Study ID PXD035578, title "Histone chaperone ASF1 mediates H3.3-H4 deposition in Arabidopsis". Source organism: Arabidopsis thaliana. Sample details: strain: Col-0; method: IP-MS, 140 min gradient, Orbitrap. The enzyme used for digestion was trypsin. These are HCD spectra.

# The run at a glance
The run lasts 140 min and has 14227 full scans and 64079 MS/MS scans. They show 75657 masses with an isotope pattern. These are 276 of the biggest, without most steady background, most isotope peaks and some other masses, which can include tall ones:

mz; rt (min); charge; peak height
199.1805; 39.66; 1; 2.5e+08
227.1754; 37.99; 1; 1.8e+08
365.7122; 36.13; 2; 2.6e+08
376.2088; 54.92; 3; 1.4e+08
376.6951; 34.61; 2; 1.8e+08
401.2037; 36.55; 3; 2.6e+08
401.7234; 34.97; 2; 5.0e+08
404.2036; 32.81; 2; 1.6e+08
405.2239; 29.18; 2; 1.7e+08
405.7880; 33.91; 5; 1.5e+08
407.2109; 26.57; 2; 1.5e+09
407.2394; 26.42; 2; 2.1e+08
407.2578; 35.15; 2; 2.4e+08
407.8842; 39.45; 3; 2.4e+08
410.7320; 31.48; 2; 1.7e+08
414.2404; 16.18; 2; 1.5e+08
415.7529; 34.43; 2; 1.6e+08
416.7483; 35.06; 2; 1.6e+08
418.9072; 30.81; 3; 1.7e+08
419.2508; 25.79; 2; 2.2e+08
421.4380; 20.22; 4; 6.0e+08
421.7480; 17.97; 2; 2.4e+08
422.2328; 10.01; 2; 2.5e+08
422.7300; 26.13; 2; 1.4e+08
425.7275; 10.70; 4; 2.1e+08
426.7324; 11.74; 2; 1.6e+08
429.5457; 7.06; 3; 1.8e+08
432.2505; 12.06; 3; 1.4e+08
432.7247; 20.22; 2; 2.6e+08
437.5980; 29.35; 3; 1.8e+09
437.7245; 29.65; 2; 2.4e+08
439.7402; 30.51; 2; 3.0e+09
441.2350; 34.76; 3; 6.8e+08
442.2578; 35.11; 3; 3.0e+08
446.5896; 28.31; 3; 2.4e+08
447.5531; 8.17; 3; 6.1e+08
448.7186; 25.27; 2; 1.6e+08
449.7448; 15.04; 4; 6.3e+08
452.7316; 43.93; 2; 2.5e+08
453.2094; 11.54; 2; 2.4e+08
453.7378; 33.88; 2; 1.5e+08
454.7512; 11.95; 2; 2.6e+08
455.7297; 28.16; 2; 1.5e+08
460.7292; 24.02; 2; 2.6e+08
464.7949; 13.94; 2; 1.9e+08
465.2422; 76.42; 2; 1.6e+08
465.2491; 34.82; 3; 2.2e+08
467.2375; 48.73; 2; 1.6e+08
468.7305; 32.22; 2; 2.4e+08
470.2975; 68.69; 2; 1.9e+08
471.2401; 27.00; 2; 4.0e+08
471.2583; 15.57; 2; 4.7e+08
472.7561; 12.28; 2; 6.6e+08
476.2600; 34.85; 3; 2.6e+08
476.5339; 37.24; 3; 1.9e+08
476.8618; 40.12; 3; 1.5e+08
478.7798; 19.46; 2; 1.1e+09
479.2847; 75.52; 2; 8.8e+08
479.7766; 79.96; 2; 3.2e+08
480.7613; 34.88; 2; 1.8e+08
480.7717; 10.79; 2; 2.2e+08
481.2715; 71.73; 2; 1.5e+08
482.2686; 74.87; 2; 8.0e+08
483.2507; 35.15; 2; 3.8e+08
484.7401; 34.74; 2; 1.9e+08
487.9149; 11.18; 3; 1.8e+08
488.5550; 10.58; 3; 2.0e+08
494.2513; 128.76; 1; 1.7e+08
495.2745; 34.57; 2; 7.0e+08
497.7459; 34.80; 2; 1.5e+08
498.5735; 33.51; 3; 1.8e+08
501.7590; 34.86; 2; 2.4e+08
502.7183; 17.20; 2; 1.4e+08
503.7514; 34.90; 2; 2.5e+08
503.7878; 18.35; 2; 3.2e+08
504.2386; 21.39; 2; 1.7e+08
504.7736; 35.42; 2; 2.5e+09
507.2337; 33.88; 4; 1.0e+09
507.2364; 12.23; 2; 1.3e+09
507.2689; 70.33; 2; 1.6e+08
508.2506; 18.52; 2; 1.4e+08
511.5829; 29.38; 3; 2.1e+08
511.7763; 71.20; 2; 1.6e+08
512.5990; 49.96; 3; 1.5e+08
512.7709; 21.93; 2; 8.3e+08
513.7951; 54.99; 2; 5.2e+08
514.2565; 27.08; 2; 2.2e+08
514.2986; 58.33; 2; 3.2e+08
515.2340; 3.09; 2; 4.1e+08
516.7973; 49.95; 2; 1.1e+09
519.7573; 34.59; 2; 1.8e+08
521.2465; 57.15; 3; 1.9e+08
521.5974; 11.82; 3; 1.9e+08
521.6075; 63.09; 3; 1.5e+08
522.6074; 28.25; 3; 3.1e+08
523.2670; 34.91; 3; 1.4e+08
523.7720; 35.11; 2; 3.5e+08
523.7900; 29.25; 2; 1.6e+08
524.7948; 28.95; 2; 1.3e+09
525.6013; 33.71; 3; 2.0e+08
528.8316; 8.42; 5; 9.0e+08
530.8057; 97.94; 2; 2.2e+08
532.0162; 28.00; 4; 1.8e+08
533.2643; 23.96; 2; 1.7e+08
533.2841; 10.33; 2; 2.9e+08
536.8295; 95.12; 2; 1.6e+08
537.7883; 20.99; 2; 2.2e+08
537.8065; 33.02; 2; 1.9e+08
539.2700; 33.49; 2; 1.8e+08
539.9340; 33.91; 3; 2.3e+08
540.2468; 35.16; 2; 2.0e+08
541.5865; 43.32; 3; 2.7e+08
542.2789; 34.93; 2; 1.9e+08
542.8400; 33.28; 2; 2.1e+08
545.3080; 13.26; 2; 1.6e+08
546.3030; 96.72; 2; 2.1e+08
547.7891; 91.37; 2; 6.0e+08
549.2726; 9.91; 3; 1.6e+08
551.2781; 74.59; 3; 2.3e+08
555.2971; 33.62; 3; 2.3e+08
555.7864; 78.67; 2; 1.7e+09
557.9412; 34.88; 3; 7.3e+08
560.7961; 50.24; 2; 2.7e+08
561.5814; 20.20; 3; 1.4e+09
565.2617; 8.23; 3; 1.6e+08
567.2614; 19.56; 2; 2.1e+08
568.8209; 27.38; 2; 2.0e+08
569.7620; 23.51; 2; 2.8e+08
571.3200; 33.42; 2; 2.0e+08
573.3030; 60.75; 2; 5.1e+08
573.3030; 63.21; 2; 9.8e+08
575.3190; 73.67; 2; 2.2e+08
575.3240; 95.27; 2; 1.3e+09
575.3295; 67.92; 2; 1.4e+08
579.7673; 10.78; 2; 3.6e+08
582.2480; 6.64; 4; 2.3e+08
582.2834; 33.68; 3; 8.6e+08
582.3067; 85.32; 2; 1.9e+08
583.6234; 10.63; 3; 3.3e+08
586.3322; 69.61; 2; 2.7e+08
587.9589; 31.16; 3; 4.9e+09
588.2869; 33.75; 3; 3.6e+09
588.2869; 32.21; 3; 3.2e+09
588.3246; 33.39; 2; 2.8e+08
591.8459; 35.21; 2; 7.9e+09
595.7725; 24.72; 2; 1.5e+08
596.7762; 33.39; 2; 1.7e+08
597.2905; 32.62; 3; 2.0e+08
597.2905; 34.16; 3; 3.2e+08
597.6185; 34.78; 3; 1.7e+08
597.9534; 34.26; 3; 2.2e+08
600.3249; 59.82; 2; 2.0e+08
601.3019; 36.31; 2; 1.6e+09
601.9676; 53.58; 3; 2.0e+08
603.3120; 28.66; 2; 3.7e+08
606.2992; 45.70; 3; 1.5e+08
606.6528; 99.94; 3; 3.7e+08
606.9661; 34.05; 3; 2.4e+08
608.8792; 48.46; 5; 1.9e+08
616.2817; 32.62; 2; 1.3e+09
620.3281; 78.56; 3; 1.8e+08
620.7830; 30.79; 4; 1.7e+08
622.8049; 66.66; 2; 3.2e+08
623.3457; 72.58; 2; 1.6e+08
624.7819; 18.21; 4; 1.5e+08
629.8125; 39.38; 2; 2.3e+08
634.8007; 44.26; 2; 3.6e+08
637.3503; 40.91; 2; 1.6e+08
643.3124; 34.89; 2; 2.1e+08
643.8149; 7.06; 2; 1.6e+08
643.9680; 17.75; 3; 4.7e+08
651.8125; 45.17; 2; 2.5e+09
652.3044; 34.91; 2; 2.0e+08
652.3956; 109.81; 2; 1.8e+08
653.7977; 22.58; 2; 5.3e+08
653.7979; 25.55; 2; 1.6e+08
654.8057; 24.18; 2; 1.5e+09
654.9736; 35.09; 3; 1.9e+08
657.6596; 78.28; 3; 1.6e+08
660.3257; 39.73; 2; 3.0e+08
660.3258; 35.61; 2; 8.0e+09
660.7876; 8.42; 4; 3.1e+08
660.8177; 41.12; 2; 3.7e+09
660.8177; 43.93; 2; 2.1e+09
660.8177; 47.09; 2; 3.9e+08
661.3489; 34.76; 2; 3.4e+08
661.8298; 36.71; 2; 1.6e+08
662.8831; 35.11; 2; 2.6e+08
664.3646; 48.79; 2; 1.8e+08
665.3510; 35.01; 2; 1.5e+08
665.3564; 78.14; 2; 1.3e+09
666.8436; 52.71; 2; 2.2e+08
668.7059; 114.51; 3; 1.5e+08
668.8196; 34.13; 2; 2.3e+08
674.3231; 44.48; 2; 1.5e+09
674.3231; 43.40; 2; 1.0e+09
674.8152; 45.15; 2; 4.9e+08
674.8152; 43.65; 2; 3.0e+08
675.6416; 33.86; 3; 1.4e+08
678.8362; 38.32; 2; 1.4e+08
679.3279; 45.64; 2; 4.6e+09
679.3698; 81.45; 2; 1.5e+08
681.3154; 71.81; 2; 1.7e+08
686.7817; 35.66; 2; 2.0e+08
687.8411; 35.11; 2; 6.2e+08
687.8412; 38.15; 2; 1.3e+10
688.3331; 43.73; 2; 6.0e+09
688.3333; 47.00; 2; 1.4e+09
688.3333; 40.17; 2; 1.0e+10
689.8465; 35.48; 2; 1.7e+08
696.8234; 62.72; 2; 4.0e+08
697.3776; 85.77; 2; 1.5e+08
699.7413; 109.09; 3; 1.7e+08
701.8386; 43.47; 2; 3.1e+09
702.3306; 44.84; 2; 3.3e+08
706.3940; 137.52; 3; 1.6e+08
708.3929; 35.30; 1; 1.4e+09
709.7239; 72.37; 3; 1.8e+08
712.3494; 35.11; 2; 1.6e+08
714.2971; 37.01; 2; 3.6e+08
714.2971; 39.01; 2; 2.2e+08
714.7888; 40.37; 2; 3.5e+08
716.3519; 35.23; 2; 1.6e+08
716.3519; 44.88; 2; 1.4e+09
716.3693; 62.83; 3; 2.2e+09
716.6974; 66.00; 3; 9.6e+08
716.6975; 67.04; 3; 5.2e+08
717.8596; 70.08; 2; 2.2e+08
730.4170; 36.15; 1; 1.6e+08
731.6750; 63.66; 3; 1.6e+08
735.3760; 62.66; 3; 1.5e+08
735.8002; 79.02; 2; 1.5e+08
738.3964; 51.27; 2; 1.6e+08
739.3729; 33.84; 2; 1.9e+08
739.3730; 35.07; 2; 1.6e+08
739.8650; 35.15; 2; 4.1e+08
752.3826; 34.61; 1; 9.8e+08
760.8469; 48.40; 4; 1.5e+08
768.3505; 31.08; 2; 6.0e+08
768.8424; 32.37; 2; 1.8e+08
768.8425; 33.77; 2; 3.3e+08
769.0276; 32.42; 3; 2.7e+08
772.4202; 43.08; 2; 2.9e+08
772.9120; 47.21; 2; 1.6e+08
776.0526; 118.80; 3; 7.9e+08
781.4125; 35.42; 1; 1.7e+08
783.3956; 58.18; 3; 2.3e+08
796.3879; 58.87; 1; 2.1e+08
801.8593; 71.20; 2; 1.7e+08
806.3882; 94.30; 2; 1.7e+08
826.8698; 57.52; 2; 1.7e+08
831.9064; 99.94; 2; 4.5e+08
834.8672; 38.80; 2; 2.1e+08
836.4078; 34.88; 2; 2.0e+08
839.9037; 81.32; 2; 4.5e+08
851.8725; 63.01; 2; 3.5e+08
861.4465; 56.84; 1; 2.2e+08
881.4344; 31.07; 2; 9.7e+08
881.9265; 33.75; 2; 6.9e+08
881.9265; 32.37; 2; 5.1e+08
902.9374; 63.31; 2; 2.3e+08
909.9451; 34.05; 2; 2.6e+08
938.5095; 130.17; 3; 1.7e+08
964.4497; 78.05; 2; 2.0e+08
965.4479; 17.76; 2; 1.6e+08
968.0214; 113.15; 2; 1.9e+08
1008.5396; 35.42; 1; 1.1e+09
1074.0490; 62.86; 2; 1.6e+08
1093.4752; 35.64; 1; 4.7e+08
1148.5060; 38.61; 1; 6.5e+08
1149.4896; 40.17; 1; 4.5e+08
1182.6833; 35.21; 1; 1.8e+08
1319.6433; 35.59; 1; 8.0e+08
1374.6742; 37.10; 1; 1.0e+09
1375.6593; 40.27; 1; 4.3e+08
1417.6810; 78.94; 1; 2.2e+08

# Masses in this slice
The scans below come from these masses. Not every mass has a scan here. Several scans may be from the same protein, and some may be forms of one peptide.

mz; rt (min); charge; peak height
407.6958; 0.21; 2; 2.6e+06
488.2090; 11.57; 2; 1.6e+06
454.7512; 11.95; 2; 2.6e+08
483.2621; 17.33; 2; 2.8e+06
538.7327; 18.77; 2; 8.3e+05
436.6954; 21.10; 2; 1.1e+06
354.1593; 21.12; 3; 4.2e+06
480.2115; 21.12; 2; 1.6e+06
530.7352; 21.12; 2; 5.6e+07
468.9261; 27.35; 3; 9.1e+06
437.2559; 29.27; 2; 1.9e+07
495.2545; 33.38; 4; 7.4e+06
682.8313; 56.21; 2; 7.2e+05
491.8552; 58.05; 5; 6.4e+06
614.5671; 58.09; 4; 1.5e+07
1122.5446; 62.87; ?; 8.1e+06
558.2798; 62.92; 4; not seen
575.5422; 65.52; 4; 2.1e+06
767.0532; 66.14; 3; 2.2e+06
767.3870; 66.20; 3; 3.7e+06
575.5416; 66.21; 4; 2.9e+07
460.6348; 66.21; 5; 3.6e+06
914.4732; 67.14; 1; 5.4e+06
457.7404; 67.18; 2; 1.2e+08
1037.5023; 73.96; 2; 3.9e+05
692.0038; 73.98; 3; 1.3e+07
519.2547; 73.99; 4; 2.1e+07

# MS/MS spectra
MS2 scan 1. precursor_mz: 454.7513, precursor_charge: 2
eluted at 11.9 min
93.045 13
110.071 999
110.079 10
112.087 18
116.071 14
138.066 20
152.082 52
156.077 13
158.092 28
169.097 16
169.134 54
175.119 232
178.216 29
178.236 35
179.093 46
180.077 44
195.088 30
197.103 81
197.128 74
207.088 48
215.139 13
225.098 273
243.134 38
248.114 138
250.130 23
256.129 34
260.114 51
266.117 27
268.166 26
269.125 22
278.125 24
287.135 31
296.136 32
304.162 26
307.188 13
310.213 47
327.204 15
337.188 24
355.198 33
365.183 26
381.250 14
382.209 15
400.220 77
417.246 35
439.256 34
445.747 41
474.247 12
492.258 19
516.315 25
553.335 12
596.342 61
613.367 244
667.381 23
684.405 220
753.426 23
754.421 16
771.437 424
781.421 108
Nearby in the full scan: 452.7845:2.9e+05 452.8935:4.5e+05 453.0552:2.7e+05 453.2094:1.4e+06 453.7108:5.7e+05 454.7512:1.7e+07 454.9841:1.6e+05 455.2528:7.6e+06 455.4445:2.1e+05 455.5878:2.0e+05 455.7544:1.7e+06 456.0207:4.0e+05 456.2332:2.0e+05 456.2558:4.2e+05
Fragment matches:
y1 +R	175.12
y2 +E	304.16
y3 +L	417.25
y4 +V	516.32
y5 +P	613.37
y5²⁺	307.19
y6 +A	684.41
y7 +S	771.44
b2 +HS	225.10
b3 +A	296.14
b5 +PV	492.26
y1-NH3	158.09
y2-NH3	287.14
y3-NH3	400.22
y5-NH3	596.34
y6-NH3	667.38
y7-H2O	753.43
b2-H2O	207.09
b3-H2O	278.13
b5-H2O	474.25
a2	197.10
precursor-H2O²⁺	445.75
internal AP	169.10
internal PV-CO	169.13
internal PV	197.13
internal LE-CO	215.14
internal LE	243.13
internal SAP	256.13
internal APV	268.17
internal PVL	310.21
internal SAPV	355.20
internal APVL	381.25
internal PVLE	439.26
H immonium	110.07
R-NH3 immonium	112.09
First choice: HSAPVLER [0.99]
Source protein: Protein HIRA (HIRA, Q9LXN4)

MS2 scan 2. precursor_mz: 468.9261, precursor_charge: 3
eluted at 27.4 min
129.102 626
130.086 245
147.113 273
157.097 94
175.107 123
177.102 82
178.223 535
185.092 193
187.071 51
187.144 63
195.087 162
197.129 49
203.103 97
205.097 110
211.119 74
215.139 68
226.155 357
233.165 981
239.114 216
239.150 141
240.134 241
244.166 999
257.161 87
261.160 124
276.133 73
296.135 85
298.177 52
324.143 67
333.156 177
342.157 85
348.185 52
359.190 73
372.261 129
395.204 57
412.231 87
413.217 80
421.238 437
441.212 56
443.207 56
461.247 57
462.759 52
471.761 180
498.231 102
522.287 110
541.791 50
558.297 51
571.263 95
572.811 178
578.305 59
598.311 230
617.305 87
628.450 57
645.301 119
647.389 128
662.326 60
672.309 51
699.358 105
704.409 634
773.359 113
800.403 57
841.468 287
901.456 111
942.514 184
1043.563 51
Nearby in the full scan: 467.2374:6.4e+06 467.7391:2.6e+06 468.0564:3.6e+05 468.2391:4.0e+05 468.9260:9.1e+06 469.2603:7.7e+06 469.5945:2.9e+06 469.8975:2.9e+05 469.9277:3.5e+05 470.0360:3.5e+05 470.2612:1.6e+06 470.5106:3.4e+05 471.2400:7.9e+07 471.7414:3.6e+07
Fragment matches:
y1 +K	147.11
y2 +P	244.17
y3 +K	372.26
y5 +FQ	647.39
y6 +G	704.41
y7 +H	841.47
y7²⁺	421.24
y8 +T	942.51
y8²⁺	471.76
y9 +T	1043.56
y9²⁺	522.29
y10²⁺ +T	572.81
b2 +FL	261.16
y1-H2O	129.10
y1-NH3	130.09
y2-H2O	226.16
y8-H2O²⁺	462.76
a2	233.17
internal TT-CO	175.11
internal GF-CO	177.10
internal TT-H2O	185.09
internal LT-CO	187.14
internal HG	195.09
internal LT-H2O	197.13
internal TT	203.10
internal GF	205.10
internal TH-CO	211.12
internal LT	215.14
internal TH	239.11
internal QK	257.16
internal FQ	276.13
internal THG	296.14
internal GFQ	333.16
internal HGF	342.16
internal TTTH	441.21
internal THGF	443.21
internal GFQK	461.25
First choice: FLTTTHGFQKPK [0.99]
Source protein: Protein HIRA (HIRA, Q9LXN4)

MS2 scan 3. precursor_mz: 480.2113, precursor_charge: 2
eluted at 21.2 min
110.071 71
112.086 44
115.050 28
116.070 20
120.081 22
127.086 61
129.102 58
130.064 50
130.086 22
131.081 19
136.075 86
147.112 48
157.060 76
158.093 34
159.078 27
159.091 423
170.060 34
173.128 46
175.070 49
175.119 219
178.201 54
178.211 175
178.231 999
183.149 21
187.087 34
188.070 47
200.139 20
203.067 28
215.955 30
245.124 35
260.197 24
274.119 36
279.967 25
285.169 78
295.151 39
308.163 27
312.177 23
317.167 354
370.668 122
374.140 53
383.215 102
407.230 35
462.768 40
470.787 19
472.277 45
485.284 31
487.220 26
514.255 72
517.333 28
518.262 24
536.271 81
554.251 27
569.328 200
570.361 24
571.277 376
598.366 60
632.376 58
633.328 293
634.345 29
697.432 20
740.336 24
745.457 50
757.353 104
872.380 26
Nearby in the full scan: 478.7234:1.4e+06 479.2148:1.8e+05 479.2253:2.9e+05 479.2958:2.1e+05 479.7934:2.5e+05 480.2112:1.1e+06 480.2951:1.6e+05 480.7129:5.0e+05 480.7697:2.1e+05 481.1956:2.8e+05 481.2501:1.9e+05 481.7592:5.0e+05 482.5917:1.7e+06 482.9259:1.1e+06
Fragment matches:
y1 +R	175.12
y2 +H	312.18
y3 +A	383.22
y4 +M	514.26
y5 +G	571.28
y6 +W	757.35
y7 +D	872.38
b2 +SD	203.07
y1-NH3	158.09
y2-NH3	295.15
y5-NH3	554.25
y6-NH3²⁺	370.67
a2	175.07
H immonium	110.07
R-NH3 immonium	112.09
W immonium	159.09
First choice: SDWGMAHR [0.99]
Source protein: Protein HIRA (HIRA, Q9LXN4)

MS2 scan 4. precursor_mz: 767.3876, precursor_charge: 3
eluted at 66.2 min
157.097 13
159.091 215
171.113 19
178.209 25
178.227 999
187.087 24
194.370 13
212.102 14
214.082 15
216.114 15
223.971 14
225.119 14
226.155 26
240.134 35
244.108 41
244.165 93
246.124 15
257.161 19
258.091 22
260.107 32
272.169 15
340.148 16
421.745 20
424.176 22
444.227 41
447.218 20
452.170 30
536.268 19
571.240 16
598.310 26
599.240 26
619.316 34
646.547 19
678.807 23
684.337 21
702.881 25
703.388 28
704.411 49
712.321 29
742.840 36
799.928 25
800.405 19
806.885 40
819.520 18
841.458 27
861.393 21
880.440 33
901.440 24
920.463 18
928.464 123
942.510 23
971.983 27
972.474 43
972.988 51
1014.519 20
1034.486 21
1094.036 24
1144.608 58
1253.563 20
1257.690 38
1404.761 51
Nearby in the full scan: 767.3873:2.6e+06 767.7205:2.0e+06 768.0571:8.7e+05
Fragment matches:
y2 +PK	244.17
y6	704.41
y7 +H	841.46
y8 +T	942.51
y10 +TT	1144.61
y11 +L	1257.69
y12 +F	1404.76
y12²⁺	702.88
y14²⁺ +GH	799.93
y16²⁺ +PC(cam)	928.46
y17²⁺ +S	971.98
b2 +LG	171.11
b4 +WS	444.23
y2-H2O	226.16
internal PC(cam)GH	452.17
internal PC(cam)GHF	599.24
internal PC(cam)GHFL	712.32
W immonium	159.09
y12²⁺ M+1	703.39
First choice: LGWSPC(cam)GHFLTTTHGFQKPK picked at isotope +1 [0.99]
Source protein: Protein HIRA (HIRA, Q9LXN4)

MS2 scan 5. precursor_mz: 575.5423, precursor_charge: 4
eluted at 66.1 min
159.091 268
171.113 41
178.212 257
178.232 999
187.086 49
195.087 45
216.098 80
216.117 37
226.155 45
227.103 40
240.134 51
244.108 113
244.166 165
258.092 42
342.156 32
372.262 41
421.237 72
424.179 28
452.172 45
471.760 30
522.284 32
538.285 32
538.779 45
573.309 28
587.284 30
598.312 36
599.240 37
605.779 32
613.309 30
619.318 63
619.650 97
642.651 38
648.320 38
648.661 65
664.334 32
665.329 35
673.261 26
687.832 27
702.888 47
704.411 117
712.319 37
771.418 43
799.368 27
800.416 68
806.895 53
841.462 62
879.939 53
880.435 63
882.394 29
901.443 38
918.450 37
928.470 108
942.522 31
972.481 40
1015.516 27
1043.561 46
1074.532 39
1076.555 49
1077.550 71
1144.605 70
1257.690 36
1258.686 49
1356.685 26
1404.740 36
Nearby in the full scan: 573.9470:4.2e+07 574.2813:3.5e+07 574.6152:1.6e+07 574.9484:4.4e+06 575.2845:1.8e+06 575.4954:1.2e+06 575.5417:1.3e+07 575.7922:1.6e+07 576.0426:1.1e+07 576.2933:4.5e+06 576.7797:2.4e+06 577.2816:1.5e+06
Compared with scan 2, the neutral mass is about 894.38 Da heavier. Recurring here: that scan's y3, y6, y7, y7²⁺, y8, y8²⁺, y9 and y9²⁺.
Fragment matches:
y2 +PK	244.17
y3 +K	372.26
y6 +GFQ	704.41
y7 +H	841.46
y7²⁺	421.24
y8 +T	942.52
y8²⁺	471.76
y9 +T	1043.56
y9²⁺	522.28
y10 +T	1144.61
y11 +L	1257.69
y12 +F	1404.74
y12²⁺	702.89
y13²⁺ +H	771.42
y15²⁺ +C(cam)G	879.94
y16²⁺ +P	928.47
y16³⁺	619.32
y17³⁺ +S	648.32
b2 +LG	171.11
y2-H2O	226.16
internal GHF	342.16
internal PC(cam)GH	452.17
internal PC(cam)GHF	599.24
internal PC(cam)GHFL	712.32
W immonium	159.09
y16³⁺ M+1	619.65
y17³⁺ M+1	648.66
y15²⁺ M+1	880.44
y11 M+1	1258.69
First choice: LGWSPC(cam)GHFLTTTHGFQKPK [0.99]
Source protein: Protein HIRA (HIRA, Q9LXN4)

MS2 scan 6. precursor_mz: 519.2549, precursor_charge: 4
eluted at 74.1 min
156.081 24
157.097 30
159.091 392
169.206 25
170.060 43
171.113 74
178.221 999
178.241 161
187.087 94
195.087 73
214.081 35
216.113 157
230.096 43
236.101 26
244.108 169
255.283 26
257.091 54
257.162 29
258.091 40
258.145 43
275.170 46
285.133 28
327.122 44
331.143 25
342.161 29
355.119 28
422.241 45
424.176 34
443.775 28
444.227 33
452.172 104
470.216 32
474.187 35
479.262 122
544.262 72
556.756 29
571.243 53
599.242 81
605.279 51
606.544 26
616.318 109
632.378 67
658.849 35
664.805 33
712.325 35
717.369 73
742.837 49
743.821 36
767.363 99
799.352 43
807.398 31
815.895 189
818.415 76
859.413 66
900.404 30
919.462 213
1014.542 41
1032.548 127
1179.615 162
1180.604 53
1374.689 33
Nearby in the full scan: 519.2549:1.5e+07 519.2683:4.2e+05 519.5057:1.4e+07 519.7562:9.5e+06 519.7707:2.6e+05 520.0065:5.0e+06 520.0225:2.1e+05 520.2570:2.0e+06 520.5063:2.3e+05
Against scan 5, the neutral mass is about 225.15 Da lighter. Recurring here: scan 5's b2. Moved by the same mass: that scan's y6 to 479.26 (y4 here), y7 to 616.32 (y5 here), y8 to 717.37 (y6 here), y9 to 818.42 (y7 here), y10 to 919.46 (y8 here).
Fragment matches:
y2 +QK	275.17
y3 +F	422.24
y4 +G	479.26
y5 +H	616.32
y6 +T	717.37
y7 +T	818.42
y8 +T	919.46
y9 +L	1032.55
y10 +F	1179.62
y11²⁺ +H	658.85
y13²⁺ +C(cam)G	767.36
y14²⁺ +P	815.90
y14³⁺	544.26
y15²⁺ +S	859.41
b2 +LG	171.11
b4 +WS	444.23
y2-H2O	257.16
y2-NH3	258.15
y9-H2O	1014.54
internal GH	195.09
internal GW-CO	216.11
internal PC(cam)-CO	230.10
internal GW	244.11
internal PC(cam)	258.09
internal HF	285.13
internal C(cam)GH	355.12
internal PC(cam)GH	452.17
internal HGFQ	470.22
internal PC(cam)GHF	599.24
internal PC(cam)GHFL	712.33
W immonium	159.09
First choice: LGWSPC(cam)GHFLTTTHGFQK [0.99]
Source protein: Protein HIRA (HIRA, Q9LXN4)

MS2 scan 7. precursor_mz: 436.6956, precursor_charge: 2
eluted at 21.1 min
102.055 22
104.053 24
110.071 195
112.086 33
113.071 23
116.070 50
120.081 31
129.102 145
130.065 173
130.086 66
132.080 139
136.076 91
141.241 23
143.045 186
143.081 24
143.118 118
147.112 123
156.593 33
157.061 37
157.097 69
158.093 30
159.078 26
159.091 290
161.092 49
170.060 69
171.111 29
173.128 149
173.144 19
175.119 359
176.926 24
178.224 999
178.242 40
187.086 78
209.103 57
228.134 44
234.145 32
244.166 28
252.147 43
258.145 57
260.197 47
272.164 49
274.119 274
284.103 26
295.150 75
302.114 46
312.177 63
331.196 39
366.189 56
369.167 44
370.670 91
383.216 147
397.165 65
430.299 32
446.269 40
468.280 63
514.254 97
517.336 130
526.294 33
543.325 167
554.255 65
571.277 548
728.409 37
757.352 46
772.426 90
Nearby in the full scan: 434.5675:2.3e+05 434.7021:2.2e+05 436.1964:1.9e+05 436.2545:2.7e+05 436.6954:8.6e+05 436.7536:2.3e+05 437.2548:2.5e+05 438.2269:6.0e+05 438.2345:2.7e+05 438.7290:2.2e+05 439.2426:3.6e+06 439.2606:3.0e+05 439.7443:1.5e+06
Compared with scan 3, the neutral mass is about 87.03 Da lighter. The two peak together, so the shorter may have broken off the longer in the ion source. The peaks in common include that scan's y1, y2, y3, y4, y5 and y6.
Fragment matches:
y1 +R	175.12
y2 +H	312.18
y3 +A	383.22
y4 +M	514.25
y5 +G	571.28
y6 +W	757.35
b2 +DW	302.11
y1-NH3	158.09
y2-NH3	295.15
y3-NH3	366.19
y5-NH3	554.26
y6-NH3²⁺	370.67
b2-H2O	284.10
a2	274.12
internal GMAH	397.17
M immonium	104.05
H immonium	110.07
R-NH3 immonium	112.09
W immonium	159.09
First choice: DWGMAHR [0.99]
Source protein: Protein HIRA (HIRA, Q9LXN4)

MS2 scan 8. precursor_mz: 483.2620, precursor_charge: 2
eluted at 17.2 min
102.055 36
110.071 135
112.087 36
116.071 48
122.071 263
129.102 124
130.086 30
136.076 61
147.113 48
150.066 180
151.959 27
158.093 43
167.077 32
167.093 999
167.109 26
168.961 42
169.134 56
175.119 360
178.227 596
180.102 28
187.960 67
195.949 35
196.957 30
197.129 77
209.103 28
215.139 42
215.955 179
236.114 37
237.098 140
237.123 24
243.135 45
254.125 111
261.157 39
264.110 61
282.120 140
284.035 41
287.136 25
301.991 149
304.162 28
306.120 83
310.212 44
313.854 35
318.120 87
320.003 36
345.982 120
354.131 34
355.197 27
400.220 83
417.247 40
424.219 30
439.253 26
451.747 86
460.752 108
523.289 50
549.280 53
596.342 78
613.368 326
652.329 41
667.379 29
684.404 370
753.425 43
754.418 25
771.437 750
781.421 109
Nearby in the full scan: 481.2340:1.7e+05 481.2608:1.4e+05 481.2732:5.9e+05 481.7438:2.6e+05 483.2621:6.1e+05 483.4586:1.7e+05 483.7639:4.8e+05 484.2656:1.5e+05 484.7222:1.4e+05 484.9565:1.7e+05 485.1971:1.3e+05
Fragment matches:
y1 +R	175.12
y2 +E	304.16
y3 +L	417.25
y5 +PV	613.37
y6 +A	684.40
y7 +S	771.44
b2 +H(cam)S	282.12
b5 +APV	549.28
y1-NH3	158.09
y2-NH3	287.14
y3-NH3	400.22
y5-NH3	596.34
y6-NH3	667.38
y7-H2O	753.43
y7-NH3	754.42
b2-H2O	264.11
a1	167.09
a2	254.13
internal PV-CO	169.13
internal PV	197.13
internal LE-CO	215.14
internal LE	243.14
internal PVL	310.21
internal SAPV	355.20
internal PVLE	439.25
E immonium	102.06
H immonium	110.07
R-NH3 immonium	112.09
First choice: H(cam)SAPVLER [0.50]; alternatively (cam)-HSAPVLER [0.40]
The fragments leave the site open.
Source protein: Protein HIRA (HIRA, Q9LXN4)

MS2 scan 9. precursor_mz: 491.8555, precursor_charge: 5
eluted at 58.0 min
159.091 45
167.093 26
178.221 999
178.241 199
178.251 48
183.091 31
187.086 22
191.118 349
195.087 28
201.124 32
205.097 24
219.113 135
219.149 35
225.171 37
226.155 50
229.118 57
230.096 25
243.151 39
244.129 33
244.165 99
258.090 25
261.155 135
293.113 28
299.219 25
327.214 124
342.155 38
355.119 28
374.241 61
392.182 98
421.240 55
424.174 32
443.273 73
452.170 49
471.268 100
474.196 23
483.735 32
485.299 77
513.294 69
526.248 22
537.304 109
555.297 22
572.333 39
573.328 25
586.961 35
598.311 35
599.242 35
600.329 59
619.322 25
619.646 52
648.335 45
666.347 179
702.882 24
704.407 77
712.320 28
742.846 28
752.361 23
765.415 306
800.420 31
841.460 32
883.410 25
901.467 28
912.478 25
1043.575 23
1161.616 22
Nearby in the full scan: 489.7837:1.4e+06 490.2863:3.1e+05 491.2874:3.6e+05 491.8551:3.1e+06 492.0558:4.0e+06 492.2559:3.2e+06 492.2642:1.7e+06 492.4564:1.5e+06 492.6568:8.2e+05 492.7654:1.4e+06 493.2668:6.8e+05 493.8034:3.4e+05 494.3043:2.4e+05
Relative to scan 5, this peptide measures about 156.10 Da heavier. The peaks in common include scan 5's y2, y6, y7, y7²⁺, y9, y12²⁺, y16³⁺ and y17³⁺. Shifted by that mass: that scan's b2 to 327.21 (b3 here).
Fragment matches:
y2 +PK	244.17
y6	704.41
y7 +H	841.46
y7²⁺	421.24
y9 +TT	1043.58
y12²⁺ +FLT	702.88
y15³⁺ +C(cam)GH	586.96
y16³⁺ +P	619.32
y17³⁺ +S	648.34
b3 +RLG	327.21
b4 +W	513.29
b5 +S	600.33
b9²⁺	526.25
y2-H2O	226.16
a3	299.22
a4	485.30
a5	572.33
W immonium	159.09
First choice: RLGWSPC(cam)GHFLTTTHGFQKPK [0.90]
Source protein: Protein HIRA (HIRA, Q9LXN4)

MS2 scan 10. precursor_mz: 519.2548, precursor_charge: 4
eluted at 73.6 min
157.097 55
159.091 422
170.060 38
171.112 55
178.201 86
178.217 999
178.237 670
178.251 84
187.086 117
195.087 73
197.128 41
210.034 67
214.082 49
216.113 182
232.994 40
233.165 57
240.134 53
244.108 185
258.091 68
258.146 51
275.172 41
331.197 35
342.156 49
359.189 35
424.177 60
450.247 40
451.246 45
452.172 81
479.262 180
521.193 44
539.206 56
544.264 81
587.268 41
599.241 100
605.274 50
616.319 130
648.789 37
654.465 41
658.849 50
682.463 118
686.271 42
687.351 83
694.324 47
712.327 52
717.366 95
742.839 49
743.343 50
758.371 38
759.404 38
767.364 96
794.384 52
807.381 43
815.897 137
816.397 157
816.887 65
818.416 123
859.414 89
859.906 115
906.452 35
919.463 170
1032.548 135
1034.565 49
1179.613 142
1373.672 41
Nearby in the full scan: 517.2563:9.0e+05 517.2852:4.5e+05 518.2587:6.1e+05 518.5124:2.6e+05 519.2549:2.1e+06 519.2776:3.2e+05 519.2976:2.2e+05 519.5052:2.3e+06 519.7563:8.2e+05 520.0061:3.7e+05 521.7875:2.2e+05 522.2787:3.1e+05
Same precursor as scan 6 and at about the same time. The peaks in common include that scan's y8, y9, y10, y11²⁺, y13²⁺, y14²⁺, y14³⁺ and y15²⁺.
Fragment matches:
y2 +QK	275.17
y4 +GF	479.26
y4²⁺	240.13
y5 +H	616.32
y6 +T	717.37
y6²⁺	359.19
y7 +T	818.42
y8 +T	919.46
y9 +L	1032.55
y10 +F	1179.61
y11²⁺ +H	658.85
y12²⁺ +G	687.35
y13²⁺ +C(cam)	767.36
y14²⁺ +P	815.90
y14³⁺	544.26
y15²⁺ +S	859.41
b2 +LG	171.11
y2-NH3	258.15
y13-H2O²⁺	758.37
y14-NH3²⁺	807.38
internal GHF	342.16
internal PC(cam)GH	452.17
internal PC(cam)GHF	599.24
internal PC(cam)GHFL	712.33
W immonium	159.09
y14²⁺ M+1	816.40
First choice: LGWSPC(cam)GHFLTTTHGFQK [0.99]
Source protein: Protein HIRA (HIRA, Q9LXN4)

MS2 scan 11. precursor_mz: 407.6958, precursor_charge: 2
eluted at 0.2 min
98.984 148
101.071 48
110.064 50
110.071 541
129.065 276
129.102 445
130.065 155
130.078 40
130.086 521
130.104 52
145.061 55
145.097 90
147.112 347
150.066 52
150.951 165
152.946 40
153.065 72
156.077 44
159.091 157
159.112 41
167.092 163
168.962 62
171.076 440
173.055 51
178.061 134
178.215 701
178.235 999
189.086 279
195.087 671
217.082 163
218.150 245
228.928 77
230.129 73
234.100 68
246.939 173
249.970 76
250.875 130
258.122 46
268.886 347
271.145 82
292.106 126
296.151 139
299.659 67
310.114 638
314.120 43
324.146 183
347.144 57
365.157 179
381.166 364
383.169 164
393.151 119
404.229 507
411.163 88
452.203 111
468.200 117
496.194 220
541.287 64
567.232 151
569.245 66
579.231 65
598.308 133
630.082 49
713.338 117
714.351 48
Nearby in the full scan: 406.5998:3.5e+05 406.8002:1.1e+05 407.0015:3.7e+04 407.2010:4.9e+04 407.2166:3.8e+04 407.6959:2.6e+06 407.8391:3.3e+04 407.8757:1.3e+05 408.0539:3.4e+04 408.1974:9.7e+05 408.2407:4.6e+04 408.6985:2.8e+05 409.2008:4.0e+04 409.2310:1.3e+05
Fragment matches:
y1 +K	147.11
y2 +A	218.15
y3 +W	404.23
y4 +H	541.29
y4²⁺	271.15
y5 +G	598.31
y5²⁺	299.66
y6 +D	713.34
b2 +TD	217.08
b4 +GH	411.16
y1-H2O	129.10
y1-NH3	130.09
b4-H2O	393.15
b5-H2O	579.23
a2	189.09
a4	383.17
internal DGH	310.11
internal GHW	381.17
internal GHWA	452.20
internal DGHW	496.19
H immonium	110.07
W immonium	159.09
First choice: TDGHWAK [0.99]
Source protein: Protein HIRA (HIRA, Q9LXN4)

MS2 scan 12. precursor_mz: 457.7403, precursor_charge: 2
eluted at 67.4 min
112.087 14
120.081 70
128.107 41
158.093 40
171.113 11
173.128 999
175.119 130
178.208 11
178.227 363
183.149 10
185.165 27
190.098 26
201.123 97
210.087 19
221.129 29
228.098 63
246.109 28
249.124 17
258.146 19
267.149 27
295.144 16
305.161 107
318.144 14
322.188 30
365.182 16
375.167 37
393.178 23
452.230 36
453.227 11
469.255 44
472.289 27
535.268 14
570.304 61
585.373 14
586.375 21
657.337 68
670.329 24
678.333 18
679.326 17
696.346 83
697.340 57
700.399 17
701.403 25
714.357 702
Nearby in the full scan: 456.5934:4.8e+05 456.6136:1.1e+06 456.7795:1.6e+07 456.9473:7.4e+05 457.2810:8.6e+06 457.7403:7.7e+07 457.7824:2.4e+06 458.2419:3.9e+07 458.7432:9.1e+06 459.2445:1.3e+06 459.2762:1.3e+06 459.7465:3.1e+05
Fragment matches:
y1 +R	175.12
y2 +F	322.19
y3 +F	469.26
y4 +T	570.30
y5 +S	657.34
y6 +G	714.36
b2 +SL	201.12
b3 +G	258.15
y1-NH3	158.09
y2-NH3	305.16
y3-NH3	452.23
y6-H2O	696.35
a2	173.13
internal LG	171.11
internal TF-CO	221.13
internal GST-H2O	228.10
internal GST	246.11
internal TF	249.12
internal FF-CO	267.15
internal FF	295.14
internal GSTF	393.18
R-NH3 immonium	112.09
F immonium	120.08
First choice: SLGSTFFR [0.99]
Source protein: Protein HIRA (HIRA, Q9LXN4)

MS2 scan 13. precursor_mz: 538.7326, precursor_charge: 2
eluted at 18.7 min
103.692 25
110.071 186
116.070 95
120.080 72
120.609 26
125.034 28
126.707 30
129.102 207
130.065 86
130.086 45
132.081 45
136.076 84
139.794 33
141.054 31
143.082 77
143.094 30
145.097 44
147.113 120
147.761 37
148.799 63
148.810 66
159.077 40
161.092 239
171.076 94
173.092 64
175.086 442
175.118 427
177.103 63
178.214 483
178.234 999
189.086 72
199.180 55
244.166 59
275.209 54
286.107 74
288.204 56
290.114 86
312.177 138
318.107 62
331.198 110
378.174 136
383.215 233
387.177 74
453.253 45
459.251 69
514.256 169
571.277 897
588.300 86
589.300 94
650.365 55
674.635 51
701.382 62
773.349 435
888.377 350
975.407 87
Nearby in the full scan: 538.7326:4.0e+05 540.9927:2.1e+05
Relative to scan 3, this peptide measures about 117.04 Da heavier. Shared peaks include scan 3's y1, y2, y3, y4 and y5.
Fragment matches:
y1 +R	175.12
y2 +H	312.18
y3 +A	383.22
y4 +M	514.26
y5 +G	571.28
y6 +W(ox)	773.35
y6²⁺	387.18
y7 +D	888.38
y8 +S	975.41
b2 +TS	189.09
b2-H2O	171.08
a2	161.09
internal DW(ox)-CO	290.11
internal DW(ox)	318.11
H immonium	110.07
First choice: TSDW(ox)GMAHR [0.90]; alternatively TSDWGM(ox)AHR [0.05]
The fragments leave the site open.
Source protein: Protein HIRA (HIRA, Q9LXN4)

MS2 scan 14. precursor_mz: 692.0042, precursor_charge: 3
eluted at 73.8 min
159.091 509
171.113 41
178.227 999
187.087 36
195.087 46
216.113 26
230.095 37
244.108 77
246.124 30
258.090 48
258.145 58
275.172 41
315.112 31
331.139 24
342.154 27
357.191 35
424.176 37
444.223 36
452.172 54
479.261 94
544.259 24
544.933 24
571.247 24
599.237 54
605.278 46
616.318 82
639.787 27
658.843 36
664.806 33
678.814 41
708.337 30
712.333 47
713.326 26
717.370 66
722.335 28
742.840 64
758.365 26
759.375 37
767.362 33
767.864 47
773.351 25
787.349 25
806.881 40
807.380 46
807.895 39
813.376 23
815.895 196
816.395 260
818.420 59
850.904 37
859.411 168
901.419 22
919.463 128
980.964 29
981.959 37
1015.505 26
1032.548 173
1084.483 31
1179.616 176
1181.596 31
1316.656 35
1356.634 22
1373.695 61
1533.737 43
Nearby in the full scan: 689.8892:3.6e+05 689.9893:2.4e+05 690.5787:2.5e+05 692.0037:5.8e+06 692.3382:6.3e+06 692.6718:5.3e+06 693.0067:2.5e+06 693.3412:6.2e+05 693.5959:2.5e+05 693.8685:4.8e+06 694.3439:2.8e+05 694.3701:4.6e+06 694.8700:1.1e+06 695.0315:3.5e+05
Same neutral mass as scan 6, in a different charge state and at about the same time. The peaks in common include scan 6's y7, y8, y9, y10, y11²⁺, y13²⁺, y14²⁺ and y15²⁺.
Fragment matches:
y2 +QK	275.17
y4 +GF	479.26
y5 +H	616.32
y6 +T	717.37
y7 +T	818.42
y8 +T	919.46
y9 +L	1032.55
y10 +F	1179.62
y11²⁺ +H	658.84
y12 +G	1373.70
y13 +C(cam)	1533.74
y13²⁺	767.36
y14²⁺ +P	815.90
y15²⁺ +S	859.41
y17²⁺ +GW	980.96
b2 +LG	171.11
b3 +W	357.19
b4 +S	444.22
y2-NH3	258.15
y13-H2O²⁺	758.37
y14-H2O²⁺	806.88
y14-NH3²⁺	807.38
y15-NH3²⁺	850.90
internal GH	195.09
internal GW-CO	216.11
internal PC(cam)-CO	230.10
internal GW	244.11
internal PC(cam)	258.09
internal PC(cam)G	315.11
internal GWS	331.14
internal GHF	342.15
internal PC(cam)GH	452.17
internal PC(cam)GHF	599.24
W immonium	159.09
y13²⁺ M+1	767.86
y14²⁺ M+1	816.40
First choice: LGWSPC(cam)GHFLTTTHGFQK [0.99]
Source protein: Protein HIRA (HIRA, Q9LXN4)

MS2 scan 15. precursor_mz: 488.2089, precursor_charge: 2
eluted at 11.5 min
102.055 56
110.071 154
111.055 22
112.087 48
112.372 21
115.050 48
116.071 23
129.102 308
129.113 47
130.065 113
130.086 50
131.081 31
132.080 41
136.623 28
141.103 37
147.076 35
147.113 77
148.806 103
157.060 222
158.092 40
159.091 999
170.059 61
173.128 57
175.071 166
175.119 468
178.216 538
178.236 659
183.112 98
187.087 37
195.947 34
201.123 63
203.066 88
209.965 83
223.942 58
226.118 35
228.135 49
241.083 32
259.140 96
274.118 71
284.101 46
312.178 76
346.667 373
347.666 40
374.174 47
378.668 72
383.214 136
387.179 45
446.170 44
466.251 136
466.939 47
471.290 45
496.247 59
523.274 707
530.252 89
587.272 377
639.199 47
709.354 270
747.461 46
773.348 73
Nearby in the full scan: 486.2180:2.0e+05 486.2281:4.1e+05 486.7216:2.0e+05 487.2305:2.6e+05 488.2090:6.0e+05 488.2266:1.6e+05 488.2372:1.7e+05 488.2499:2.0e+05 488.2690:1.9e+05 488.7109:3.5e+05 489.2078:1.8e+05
Against scan 3, this peptide measures about 16.00 Da heavier. The peaks in common include that scan's b2, y1, y2 and y3. Shifted by that mass: scan 3's y4 to 530.25, y5 to 587.27, y6 to 773.35.
Fragment matches:
y1 +R	175.12
y2 +H	312.18
y3 +A	383.21
y4 +M(ox)	530.25
y5 +G	587.27
y6 +W	773.35
y6²⁺	387.18
b2 +SD	203.07
b4 +WG	446.17
y1-NH3	158.09
y4-CH4SO	466.25
y5-CH4SO	523.27
y6-CH4SO	709.35
y6-NH3²⁺	378.67
a2	175.07
H immonium	110.07
R-NH3 immonium	112.09
R immonium	129.11
W immonium	159.09
First choice: SDWGM(ox)AHR [0.99]
Source protein: Protein HIRA (HIRA, Q9LXN4)

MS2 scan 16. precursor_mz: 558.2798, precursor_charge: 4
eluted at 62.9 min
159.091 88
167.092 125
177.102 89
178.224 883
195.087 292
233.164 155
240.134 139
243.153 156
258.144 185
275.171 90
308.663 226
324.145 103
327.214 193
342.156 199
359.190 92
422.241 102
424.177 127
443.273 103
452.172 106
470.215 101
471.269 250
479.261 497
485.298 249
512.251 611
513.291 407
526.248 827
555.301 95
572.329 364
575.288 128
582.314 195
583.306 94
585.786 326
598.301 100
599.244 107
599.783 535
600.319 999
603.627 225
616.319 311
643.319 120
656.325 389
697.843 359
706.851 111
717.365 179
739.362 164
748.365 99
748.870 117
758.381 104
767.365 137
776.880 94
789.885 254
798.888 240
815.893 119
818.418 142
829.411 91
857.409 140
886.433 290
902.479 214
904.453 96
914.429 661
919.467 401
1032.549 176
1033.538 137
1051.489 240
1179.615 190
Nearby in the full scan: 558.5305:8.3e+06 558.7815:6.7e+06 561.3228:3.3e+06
Compared with scan 14, the neutral mass is about 156.10 Da heavier. Recurring here: that scan's y5, y6, y7, y8, y9, y10, y13²⁺ and y14²⁺. Shifted by that mass: scan 14's b2 to 327.21 (b3 here), b3 to 513.29 (b4 here), b4 to 600.32 (b5 here).
Fragment matches:
y2 +QK	275.17
y3 +F	422.24
y4 +G	479.26
y4²⁺	240.13
y5 +H	616.32
y5²⁺	308.66
y6 +T	717.37
y6²⁺	359.19
y7 +T	818.42
y8 +T	919.47
y9 +L	1032.55
y10 +F	1179.62
y13²⁺ +C(cam)GH	767.37
y14²⁺ +P	815.89
b3 +RLG	327.21
b4 +W	513.29
b5 +S	600.32
b7 +PC(cam)	857.41
b8 +G	914.43
b9 +H	1051.49
b9²⁺	526.25
b10²⁺ +F	599.78
b11²⁺ +L	656.33
b12²⁺ +T	706.85
b16³⁺	603.63
y2-NH3	258.14
b5-H2O	582.31
b12-H2O²⁺	697.84
b13-H2O²⁺	748.37
b14-H2O²⁺	798.89
a4	485.30
a5	572.33
a7	829.41
a8	886.43
internal GH-CO	167.09
internal GH	195.09
internal GHF	342.16
internal PC(cam)GH	452.17
internal HGFQ	470.22
internal PC(cam)GHF	599.24
W immonium	159.09
b13-H2O²⁺ M+1	748.87
First choice: RLGWSPC(cam)GHFLTTTHGFQK [0.99]
Source protein: Protein HIRA (HIRA, Q9LXN4)

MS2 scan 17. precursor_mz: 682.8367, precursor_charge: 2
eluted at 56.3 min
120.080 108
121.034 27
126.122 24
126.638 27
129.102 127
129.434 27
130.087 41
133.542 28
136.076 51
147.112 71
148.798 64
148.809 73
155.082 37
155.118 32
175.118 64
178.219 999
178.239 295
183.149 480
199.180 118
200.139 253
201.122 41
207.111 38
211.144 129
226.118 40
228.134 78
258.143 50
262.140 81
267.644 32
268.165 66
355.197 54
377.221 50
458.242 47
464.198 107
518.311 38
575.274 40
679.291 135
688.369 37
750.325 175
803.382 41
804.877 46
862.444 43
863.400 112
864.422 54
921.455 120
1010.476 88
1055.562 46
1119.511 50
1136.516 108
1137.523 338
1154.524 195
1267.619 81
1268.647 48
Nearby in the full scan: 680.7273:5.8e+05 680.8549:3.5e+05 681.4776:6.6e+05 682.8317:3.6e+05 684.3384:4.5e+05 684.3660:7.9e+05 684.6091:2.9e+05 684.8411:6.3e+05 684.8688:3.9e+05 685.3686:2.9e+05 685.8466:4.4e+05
Fragment matches:
y1 +K	147.11
y2 +D	262.14
y4 +SD	464.20
y6 +SQ	679.29
y7 +A	750.33
y8 +I	863.40
y9 +F	1010.48
y11 +GS	1154.52
y12 +I	1267.62
b2 +PI	211.14
b3 +G	268.17
b4 +S	355.20
y1-H2O	129.10
y1-NH3	130.09
y11-H2O	1136.52
a2	183.15
internal IGS	258.14
F immonium	120.08
First choice: PIGSFIASQSDDK [0.99]
Source protein: Protein HIRA (HIRA, Q9LXN4)

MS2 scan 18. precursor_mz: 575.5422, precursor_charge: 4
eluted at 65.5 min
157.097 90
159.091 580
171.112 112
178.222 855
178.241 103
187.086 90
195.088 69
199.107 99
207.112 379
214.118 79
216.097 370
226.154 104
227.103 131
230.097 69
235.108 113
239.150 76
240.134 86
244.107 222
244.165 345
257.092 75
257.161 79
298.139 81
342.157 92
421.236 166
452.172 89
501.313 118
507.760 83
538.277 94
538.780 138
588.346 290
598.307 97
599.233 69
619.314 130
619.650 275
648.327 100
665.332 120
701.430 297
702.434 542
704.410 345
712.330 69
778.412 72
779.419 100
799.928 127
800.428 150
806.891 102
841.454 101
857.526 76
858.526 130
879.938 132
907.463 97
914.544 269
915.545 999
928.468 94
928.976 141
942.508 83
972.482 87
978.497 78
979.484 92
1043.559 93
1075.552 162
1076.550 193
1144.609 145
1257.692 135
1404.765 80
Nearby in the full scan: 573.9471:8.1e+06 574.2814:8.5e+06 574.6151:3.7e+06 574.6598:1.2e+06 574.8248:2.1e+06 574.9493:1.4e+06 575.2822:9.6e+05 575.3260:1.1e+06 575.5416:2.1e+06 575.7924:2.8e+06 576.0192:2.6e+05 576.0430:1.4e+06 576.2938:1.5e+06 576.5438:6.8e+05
The same precursor as scan 5. The peaks in common include scan 5's y9, y10, y11, y12, y15²⁺, y16²⁺, y16³⁺ and y17³⁺.
Fragment matches:
y2 +PK	244.17
y6	704.41
y7 +H	841.45
y7²⁺	421.24
y8 +T	942.51
y9 +T	1043.56
y10 +T	1144.61
y11 +L	1257.69
y12 +F	1404.77
y14²⁺ +GH	799.93
y15²⁺ +C(cam)	879.94
y16²⁺ +P	928.47
y16³⁺	619.31
y17³⁺ +S	648.33
b2 +LG	171.11
y2-H2O	226.15
internal GHF	342.16
internal PC(cam)GH	452.17
W immonium	159.09
y16³⁺ M+1	619.65
y14²⁺ M+1	800.43
y16²⁺ M+1	928.98
First choice: LGWSPC(cam)GHFLTTTHGFQKPK [0.99]
Source protein: Protein HIRA (HIRA, Q9LXN4)

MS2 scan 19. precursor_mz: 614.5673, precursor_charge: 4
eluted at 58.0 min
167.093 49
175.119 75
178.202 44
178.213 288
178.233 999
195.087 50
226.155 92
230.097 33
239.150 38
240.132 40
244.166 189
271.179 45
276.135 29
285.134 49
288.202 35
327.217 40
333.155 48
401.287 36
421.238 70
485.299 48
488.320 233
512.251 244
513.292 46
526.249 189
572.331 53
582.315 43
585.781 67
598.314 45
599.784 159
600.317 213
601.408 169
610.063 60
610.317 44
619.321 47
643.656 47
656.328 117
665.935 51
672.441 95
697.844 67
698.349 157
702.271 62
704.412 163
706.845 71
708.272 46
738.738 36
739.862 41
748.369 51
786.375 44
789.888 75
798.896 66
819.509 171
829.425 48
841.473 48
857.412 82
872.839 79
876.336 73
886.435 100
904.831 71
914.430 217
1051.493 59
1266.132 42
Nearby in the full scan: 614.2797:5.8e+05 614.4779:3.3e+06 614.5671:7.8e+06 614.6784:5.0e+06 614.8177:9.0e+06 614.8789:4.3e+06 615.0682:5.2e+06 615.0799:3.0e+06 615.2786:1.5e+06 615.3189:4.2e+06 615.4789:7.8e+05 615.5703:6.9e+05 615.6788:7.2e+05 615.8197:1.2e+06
The same neutral mass as scan 9, in a different charge state and at about the same time. The peaks in common include that scan's b4, b5, b9²⁺, y2, y6, y7, y7²⁺ and y16³⁺.
Fragment matches:
y2 +PK	244.17
y6	704.41
y7 +H	841.47
y7²⁺	421.24
y16³⁺	619.32
b3 +RLG	327.22
b4 +W	513.29
b5 +S	600.32
b7 +PC(cam)	857.41
b8 +G	914.43
b9 +H	1051.49
b9²⁺	526.25
b10²⁺ +F	599.78
b11²⁺ +L	656.33
b12²⁺ +T	706.85
y2-H2O	226.16
b5-H2O	582.32
b12-H2O²⁺	697.84
b12-NH3²⁺	698.35
b13-H2O²⁺	748.37
b14-H2O²⁺	798.90
a4	485.30
a5	572.33
a8	886.44
precursor-H2O⁴⁺	610.06
precursor-NH3⁴⁺	610.32
internal GFQ	333.16
First choice: RLGWSPC(cam)GHFLTTTHGFQKPK [0.99]
Source protein: Protein HIRA (HIRA, Q9LXN4)

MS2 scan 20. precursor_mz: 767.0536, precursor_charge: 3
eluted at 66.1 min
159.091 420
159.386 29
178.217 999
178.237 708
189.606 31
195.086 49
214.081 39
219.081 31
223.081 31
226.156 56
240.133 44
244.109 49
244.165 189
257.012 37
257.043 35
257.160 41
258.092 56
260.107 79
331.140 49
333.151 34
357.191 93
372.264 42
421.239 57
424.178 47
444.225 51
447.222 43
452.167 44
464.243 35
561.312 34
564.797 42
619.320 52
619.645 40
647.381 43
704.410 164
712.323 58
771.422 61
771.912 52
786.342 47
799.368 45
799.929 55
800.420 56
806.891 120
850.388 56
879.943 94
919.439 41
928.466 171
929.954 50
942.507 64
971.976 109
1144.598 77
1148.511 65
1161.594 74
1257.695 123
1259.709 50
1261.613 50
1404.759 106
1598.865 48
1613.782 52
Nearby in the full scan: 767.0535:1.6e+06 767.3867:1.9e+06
The same neutral mass as scan 18, at another charge. Recurring here: that scan's y7²⁺, y8, y10, y11, y12, y14²⁺, y15²⁺ and y16²⁺.
Fragment matches:
y2 +PK	244.17
y3 +K	372.26
y5 +FQ	647.38
y6 +G	704.41
y7²⁺ +H	421.24
y8 +T	942.51
y10 +TT	1144.60
y11 +L	1257.70
y12 +F	1404.76
y13²⁺ +H	771.42
y14 +G	1598.87
y14²⁺	799.93
y15²⁺ +C(cam)	879.94
y16²⁺ +P	928.47
y17²⁺ +S	971.98
b3 +LGW	357.19
b4 +S	444.23
y2-H2O	226.16
internal GWS	331.14
internal PC(cam)GHFL	712.32
W immonium	159.09
First choice: LGWSPC(cam)GHFLTTTHGFQKPK [0.99]
Source protein: Protein HIRA (HIRA, Q9LXN4)

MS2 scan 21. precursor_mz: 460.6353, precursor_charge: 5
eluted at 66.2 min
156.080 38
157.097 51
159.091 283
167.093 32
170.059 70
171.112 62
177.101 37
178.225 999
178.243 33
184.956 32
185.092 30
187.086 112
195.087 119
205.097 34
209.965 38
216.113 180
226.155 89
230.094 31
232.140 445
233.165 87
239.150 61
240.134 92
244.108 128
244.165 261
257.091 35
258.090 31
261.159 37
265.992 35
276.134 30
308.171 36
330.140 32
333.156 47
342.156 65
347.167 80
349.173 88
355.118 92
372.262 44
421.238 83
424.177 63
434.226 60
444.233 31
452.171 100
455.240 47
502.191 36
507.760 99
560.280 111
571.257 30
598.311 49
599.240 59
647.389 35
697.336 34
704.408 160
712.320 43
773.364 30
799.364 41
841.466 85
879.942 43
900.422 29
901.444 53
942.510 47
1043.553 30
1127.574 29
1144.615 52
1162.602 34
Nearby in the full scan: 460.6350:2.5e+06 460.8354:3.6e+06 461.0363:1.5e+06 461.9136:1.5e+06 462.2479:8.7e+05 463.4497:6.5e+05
The same neutral mass as scan 5, in a different charge state and at about the same time. The peaks in common include that scan's y3, y6, y7, y7²⁺, y8, y9, y10 and y15²⁺.
Fragment matches:
y2 +PK	244.17
y3 +K	372.26
y5 +FQ	647.39
y6 +G	704.41
y7 +H	841.47
y7²⁺	421.24
y8 +T	942.51
y9 +T	1043.55
y10 +T	1144.62
y15²⁺	879.94
b2 +LG	171.11
b16²⁺	900.42
y2-H2O	226.16
y10-NH3	1127.57
internal GFQ	333.16
internal GHF	342.16
internal C(cam)GH	355.12
internal PC(cam)GH	452.17
internal GHFL	455.24
internal PC(cam)GHF	599.24
internal PC(cam)GHFL	712.32
W immonium	159.09
First choice: LGWSPC(cam)GHFLTTTHGFQKPK [0.99]
Source protein: Protein HIRA (HIRA, Q9LXN4)

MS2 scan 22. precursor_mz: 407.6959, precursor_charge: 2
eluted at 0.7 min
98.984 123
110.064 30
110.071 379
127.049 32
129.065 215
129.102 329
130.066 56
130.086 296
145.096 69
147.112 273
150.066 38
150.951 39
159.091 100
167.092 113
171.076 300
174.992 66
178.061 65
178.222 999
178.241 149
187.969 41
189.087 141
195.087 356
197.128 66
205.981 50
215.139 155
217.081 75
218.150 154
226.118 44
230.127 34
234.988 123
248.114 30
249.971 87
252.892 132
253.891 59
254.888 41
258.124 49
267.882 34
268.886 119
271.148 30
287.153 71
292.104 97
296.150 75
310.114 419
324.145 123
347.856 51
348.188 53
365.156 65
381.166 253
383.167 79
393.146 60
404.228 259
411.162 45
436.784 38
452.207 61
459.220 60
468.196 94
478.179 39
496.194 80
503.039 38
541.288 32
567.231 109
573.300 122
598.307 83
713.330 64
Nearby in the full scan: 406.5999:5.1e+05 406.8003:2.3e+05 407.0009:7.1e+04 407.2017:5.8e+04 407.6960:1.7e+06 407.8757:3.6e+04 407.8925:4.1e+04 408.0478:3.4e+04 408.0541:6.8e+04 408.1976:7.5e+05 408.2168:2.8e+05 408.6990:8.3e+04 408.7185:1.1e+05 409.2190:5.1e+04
Same precursor as scan 11 and at about the same time. Shared peaks include that scan's b4, y1, y2, y3, y4, y4²⁺, y5 and y6.
Fragment matches:
y1 +K	147.11
y2 +A	218.15
y3 +W	404.23
y4 +H	541.29
y4²⁺	271.15
y5 +G	598.31
y6 +D	713.33
b2 +TD	217.08
b4 +GH	411.16
y1-H2O	129.10
y1-NH3	130.09
b4-H2O	393.15
a2	189.09
a4	383.17
internal DGH	310.11
internal GHW	381.17
internal DGHW	496.19
H immonium	110.07
W immonium	159.09
First choice: TDGHWAK [0.99]
Source protein: Protein HIRA (HIRA, Q9LXN4)

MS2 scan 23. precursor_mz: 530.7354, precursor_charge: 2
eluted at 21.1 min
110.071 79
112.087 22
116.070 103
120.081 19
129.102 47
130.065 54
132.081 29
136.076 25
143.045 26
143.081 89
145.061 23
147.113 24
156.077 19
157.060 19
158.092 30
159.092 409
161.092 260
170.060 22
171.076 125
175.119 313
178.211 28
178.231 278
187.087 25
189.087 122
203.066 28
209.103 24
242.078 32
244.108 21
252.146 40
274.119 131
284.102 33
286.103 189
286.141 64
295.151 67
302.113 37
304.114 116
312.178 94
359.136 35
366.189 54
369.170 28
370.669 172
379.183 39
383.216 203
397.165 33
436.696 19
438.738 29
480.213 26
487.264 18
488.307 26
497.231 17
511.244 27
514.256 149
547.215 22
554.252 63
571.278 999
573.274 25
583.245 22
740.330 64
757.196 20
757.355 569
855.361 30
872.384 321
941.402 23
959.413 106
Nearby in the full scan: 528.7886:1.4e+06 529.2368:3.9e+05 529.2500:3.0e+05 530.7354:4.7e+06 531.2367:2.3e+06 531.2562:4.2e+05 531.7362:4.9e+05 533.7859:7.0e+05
Relative to scan 13, the neutral mass is about 15.99 Da lighter. Shared peaks include that scan's b2, y1, y2, y3, y4 and y5. Shifted by that mass, divided by the ion's charge: that scan's y6 to 757.36, y6²⁺ to 379.18, y7 to 872.38, y8 to 959.41.
Fragment matches:
y1 +R	175.12
y2 +H	312.18
y3 +A	383.22
y4 +M	514.26
y5 +G	571.28
y5²⁺	286.14
y6 +W	757.36
y6²⁺	379.18
y7 +D	872.38
y7²⁺	436.70
y8 +S	959.41
y8²⁺	480.21
b2 +TS	189.09
b3 +D	304.11
b5 +WG	547.22
y1-NH3	158.09
y2-NH3	295.15
y3-NH3	366.19
y4-NH3	497.23
y5-NH3	554.25
y6-NH3	740.33
y6-NH3²⁺	370.67
y7-NH3	855.36
y8-H2O	941.40
b2-H2O	171.08
b3-H2O	286.10
a2	161.09
internal SD	203.07
internal AH	209.10
internal WG	244.11
internal DW-CO	274.12
internal DW	302.11
internal DWG	359.14
internal GMAH	397.17
H immonium	110.07
R-NH3 immonium	112.09
W immonium	159.09
First choice: TSDWGMAHR [0.99]
Source protein: Protein HIRA (HIRA, Q9LXN4)

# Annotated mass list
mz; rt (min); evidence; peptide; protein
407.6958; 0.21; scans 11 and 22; TDGHWAK; HIRA
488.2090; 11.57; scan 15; SDWGM(ox)AHR; HIRA
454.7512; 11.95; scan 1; HSAPVLER; HIRA
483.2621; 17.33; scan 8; H(cam)SAPVLER (site uncertain); HIRA
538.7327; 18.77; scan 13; TSDW(ox)GMAHR (site uncertain); HIRA
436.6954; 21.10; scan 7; DWGMAHR; HIRA
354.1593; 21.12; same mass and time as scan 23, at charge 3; TSDWGMAHR; HIRA
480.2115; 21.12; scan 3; SDWGMAHR; HIRA
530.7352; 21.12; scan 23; TSDWGMAHR; HIRA
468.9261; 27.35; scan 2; FLTTTHGFQKPK; HIRA
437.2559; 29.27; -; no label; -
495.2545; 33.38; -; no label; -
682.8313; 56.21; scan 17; PIGSFIASQSDDK; HIRA
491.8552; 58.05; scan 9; RLGWSPC(cam)GHFLTTTHGFQKPK; HIRA
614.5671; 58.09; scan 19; RLGWSPC(cam)GHFLTTTHGFQKPK; HIRA
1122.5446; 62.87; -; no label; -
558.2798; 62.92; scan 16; RLGWSPC(cam)GHFLTTTHGFQK; HIRA
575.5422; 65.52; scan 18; LGWSPC(cam)GHFLTTTHGFQKPK; HIRA
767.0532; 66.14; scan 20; LGWSPC(cam)GHFLTTTHGFQKPK; HIRA
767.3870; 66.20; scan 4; LGWSPC(cam)GHFLTTTHGFQKPK picked at isotope +1; HIRA
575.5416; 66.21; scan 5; LGWSPC(cam)GHFLTTTHGFQKPK; HIRA
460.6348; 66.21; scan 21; LGWSPC(cam)GHFLTTTHGFQKPK; HIRA
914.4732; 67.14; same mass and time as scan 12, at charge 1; SLGSTFFR; HIRA
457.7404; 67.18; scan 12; SLGSTFFR; HIRA
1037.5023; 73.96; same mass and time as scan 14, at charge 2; LGWSPC(cam)GHFLTTTHGFQK; HIRA
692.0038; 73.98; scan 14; LGWSPC(cam)GHFLTTTHGFQK; HIRA
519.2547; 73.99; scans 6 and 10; LGWSPC(cam)GHFLTTTHGFQK; HIRA

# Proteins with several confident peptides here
- Scans 1, 2, 3, 4, 5, 6, 7, 8, 9, 10, 11, 12, 13, 14, 15, 16, 17, 18, 19, 20, 21, 22 and 23: 12 peptides of Protein HIRA (HIRA, Q9LXN4). These scans cover residues 177-189 and 196-248 of its 1024 residues.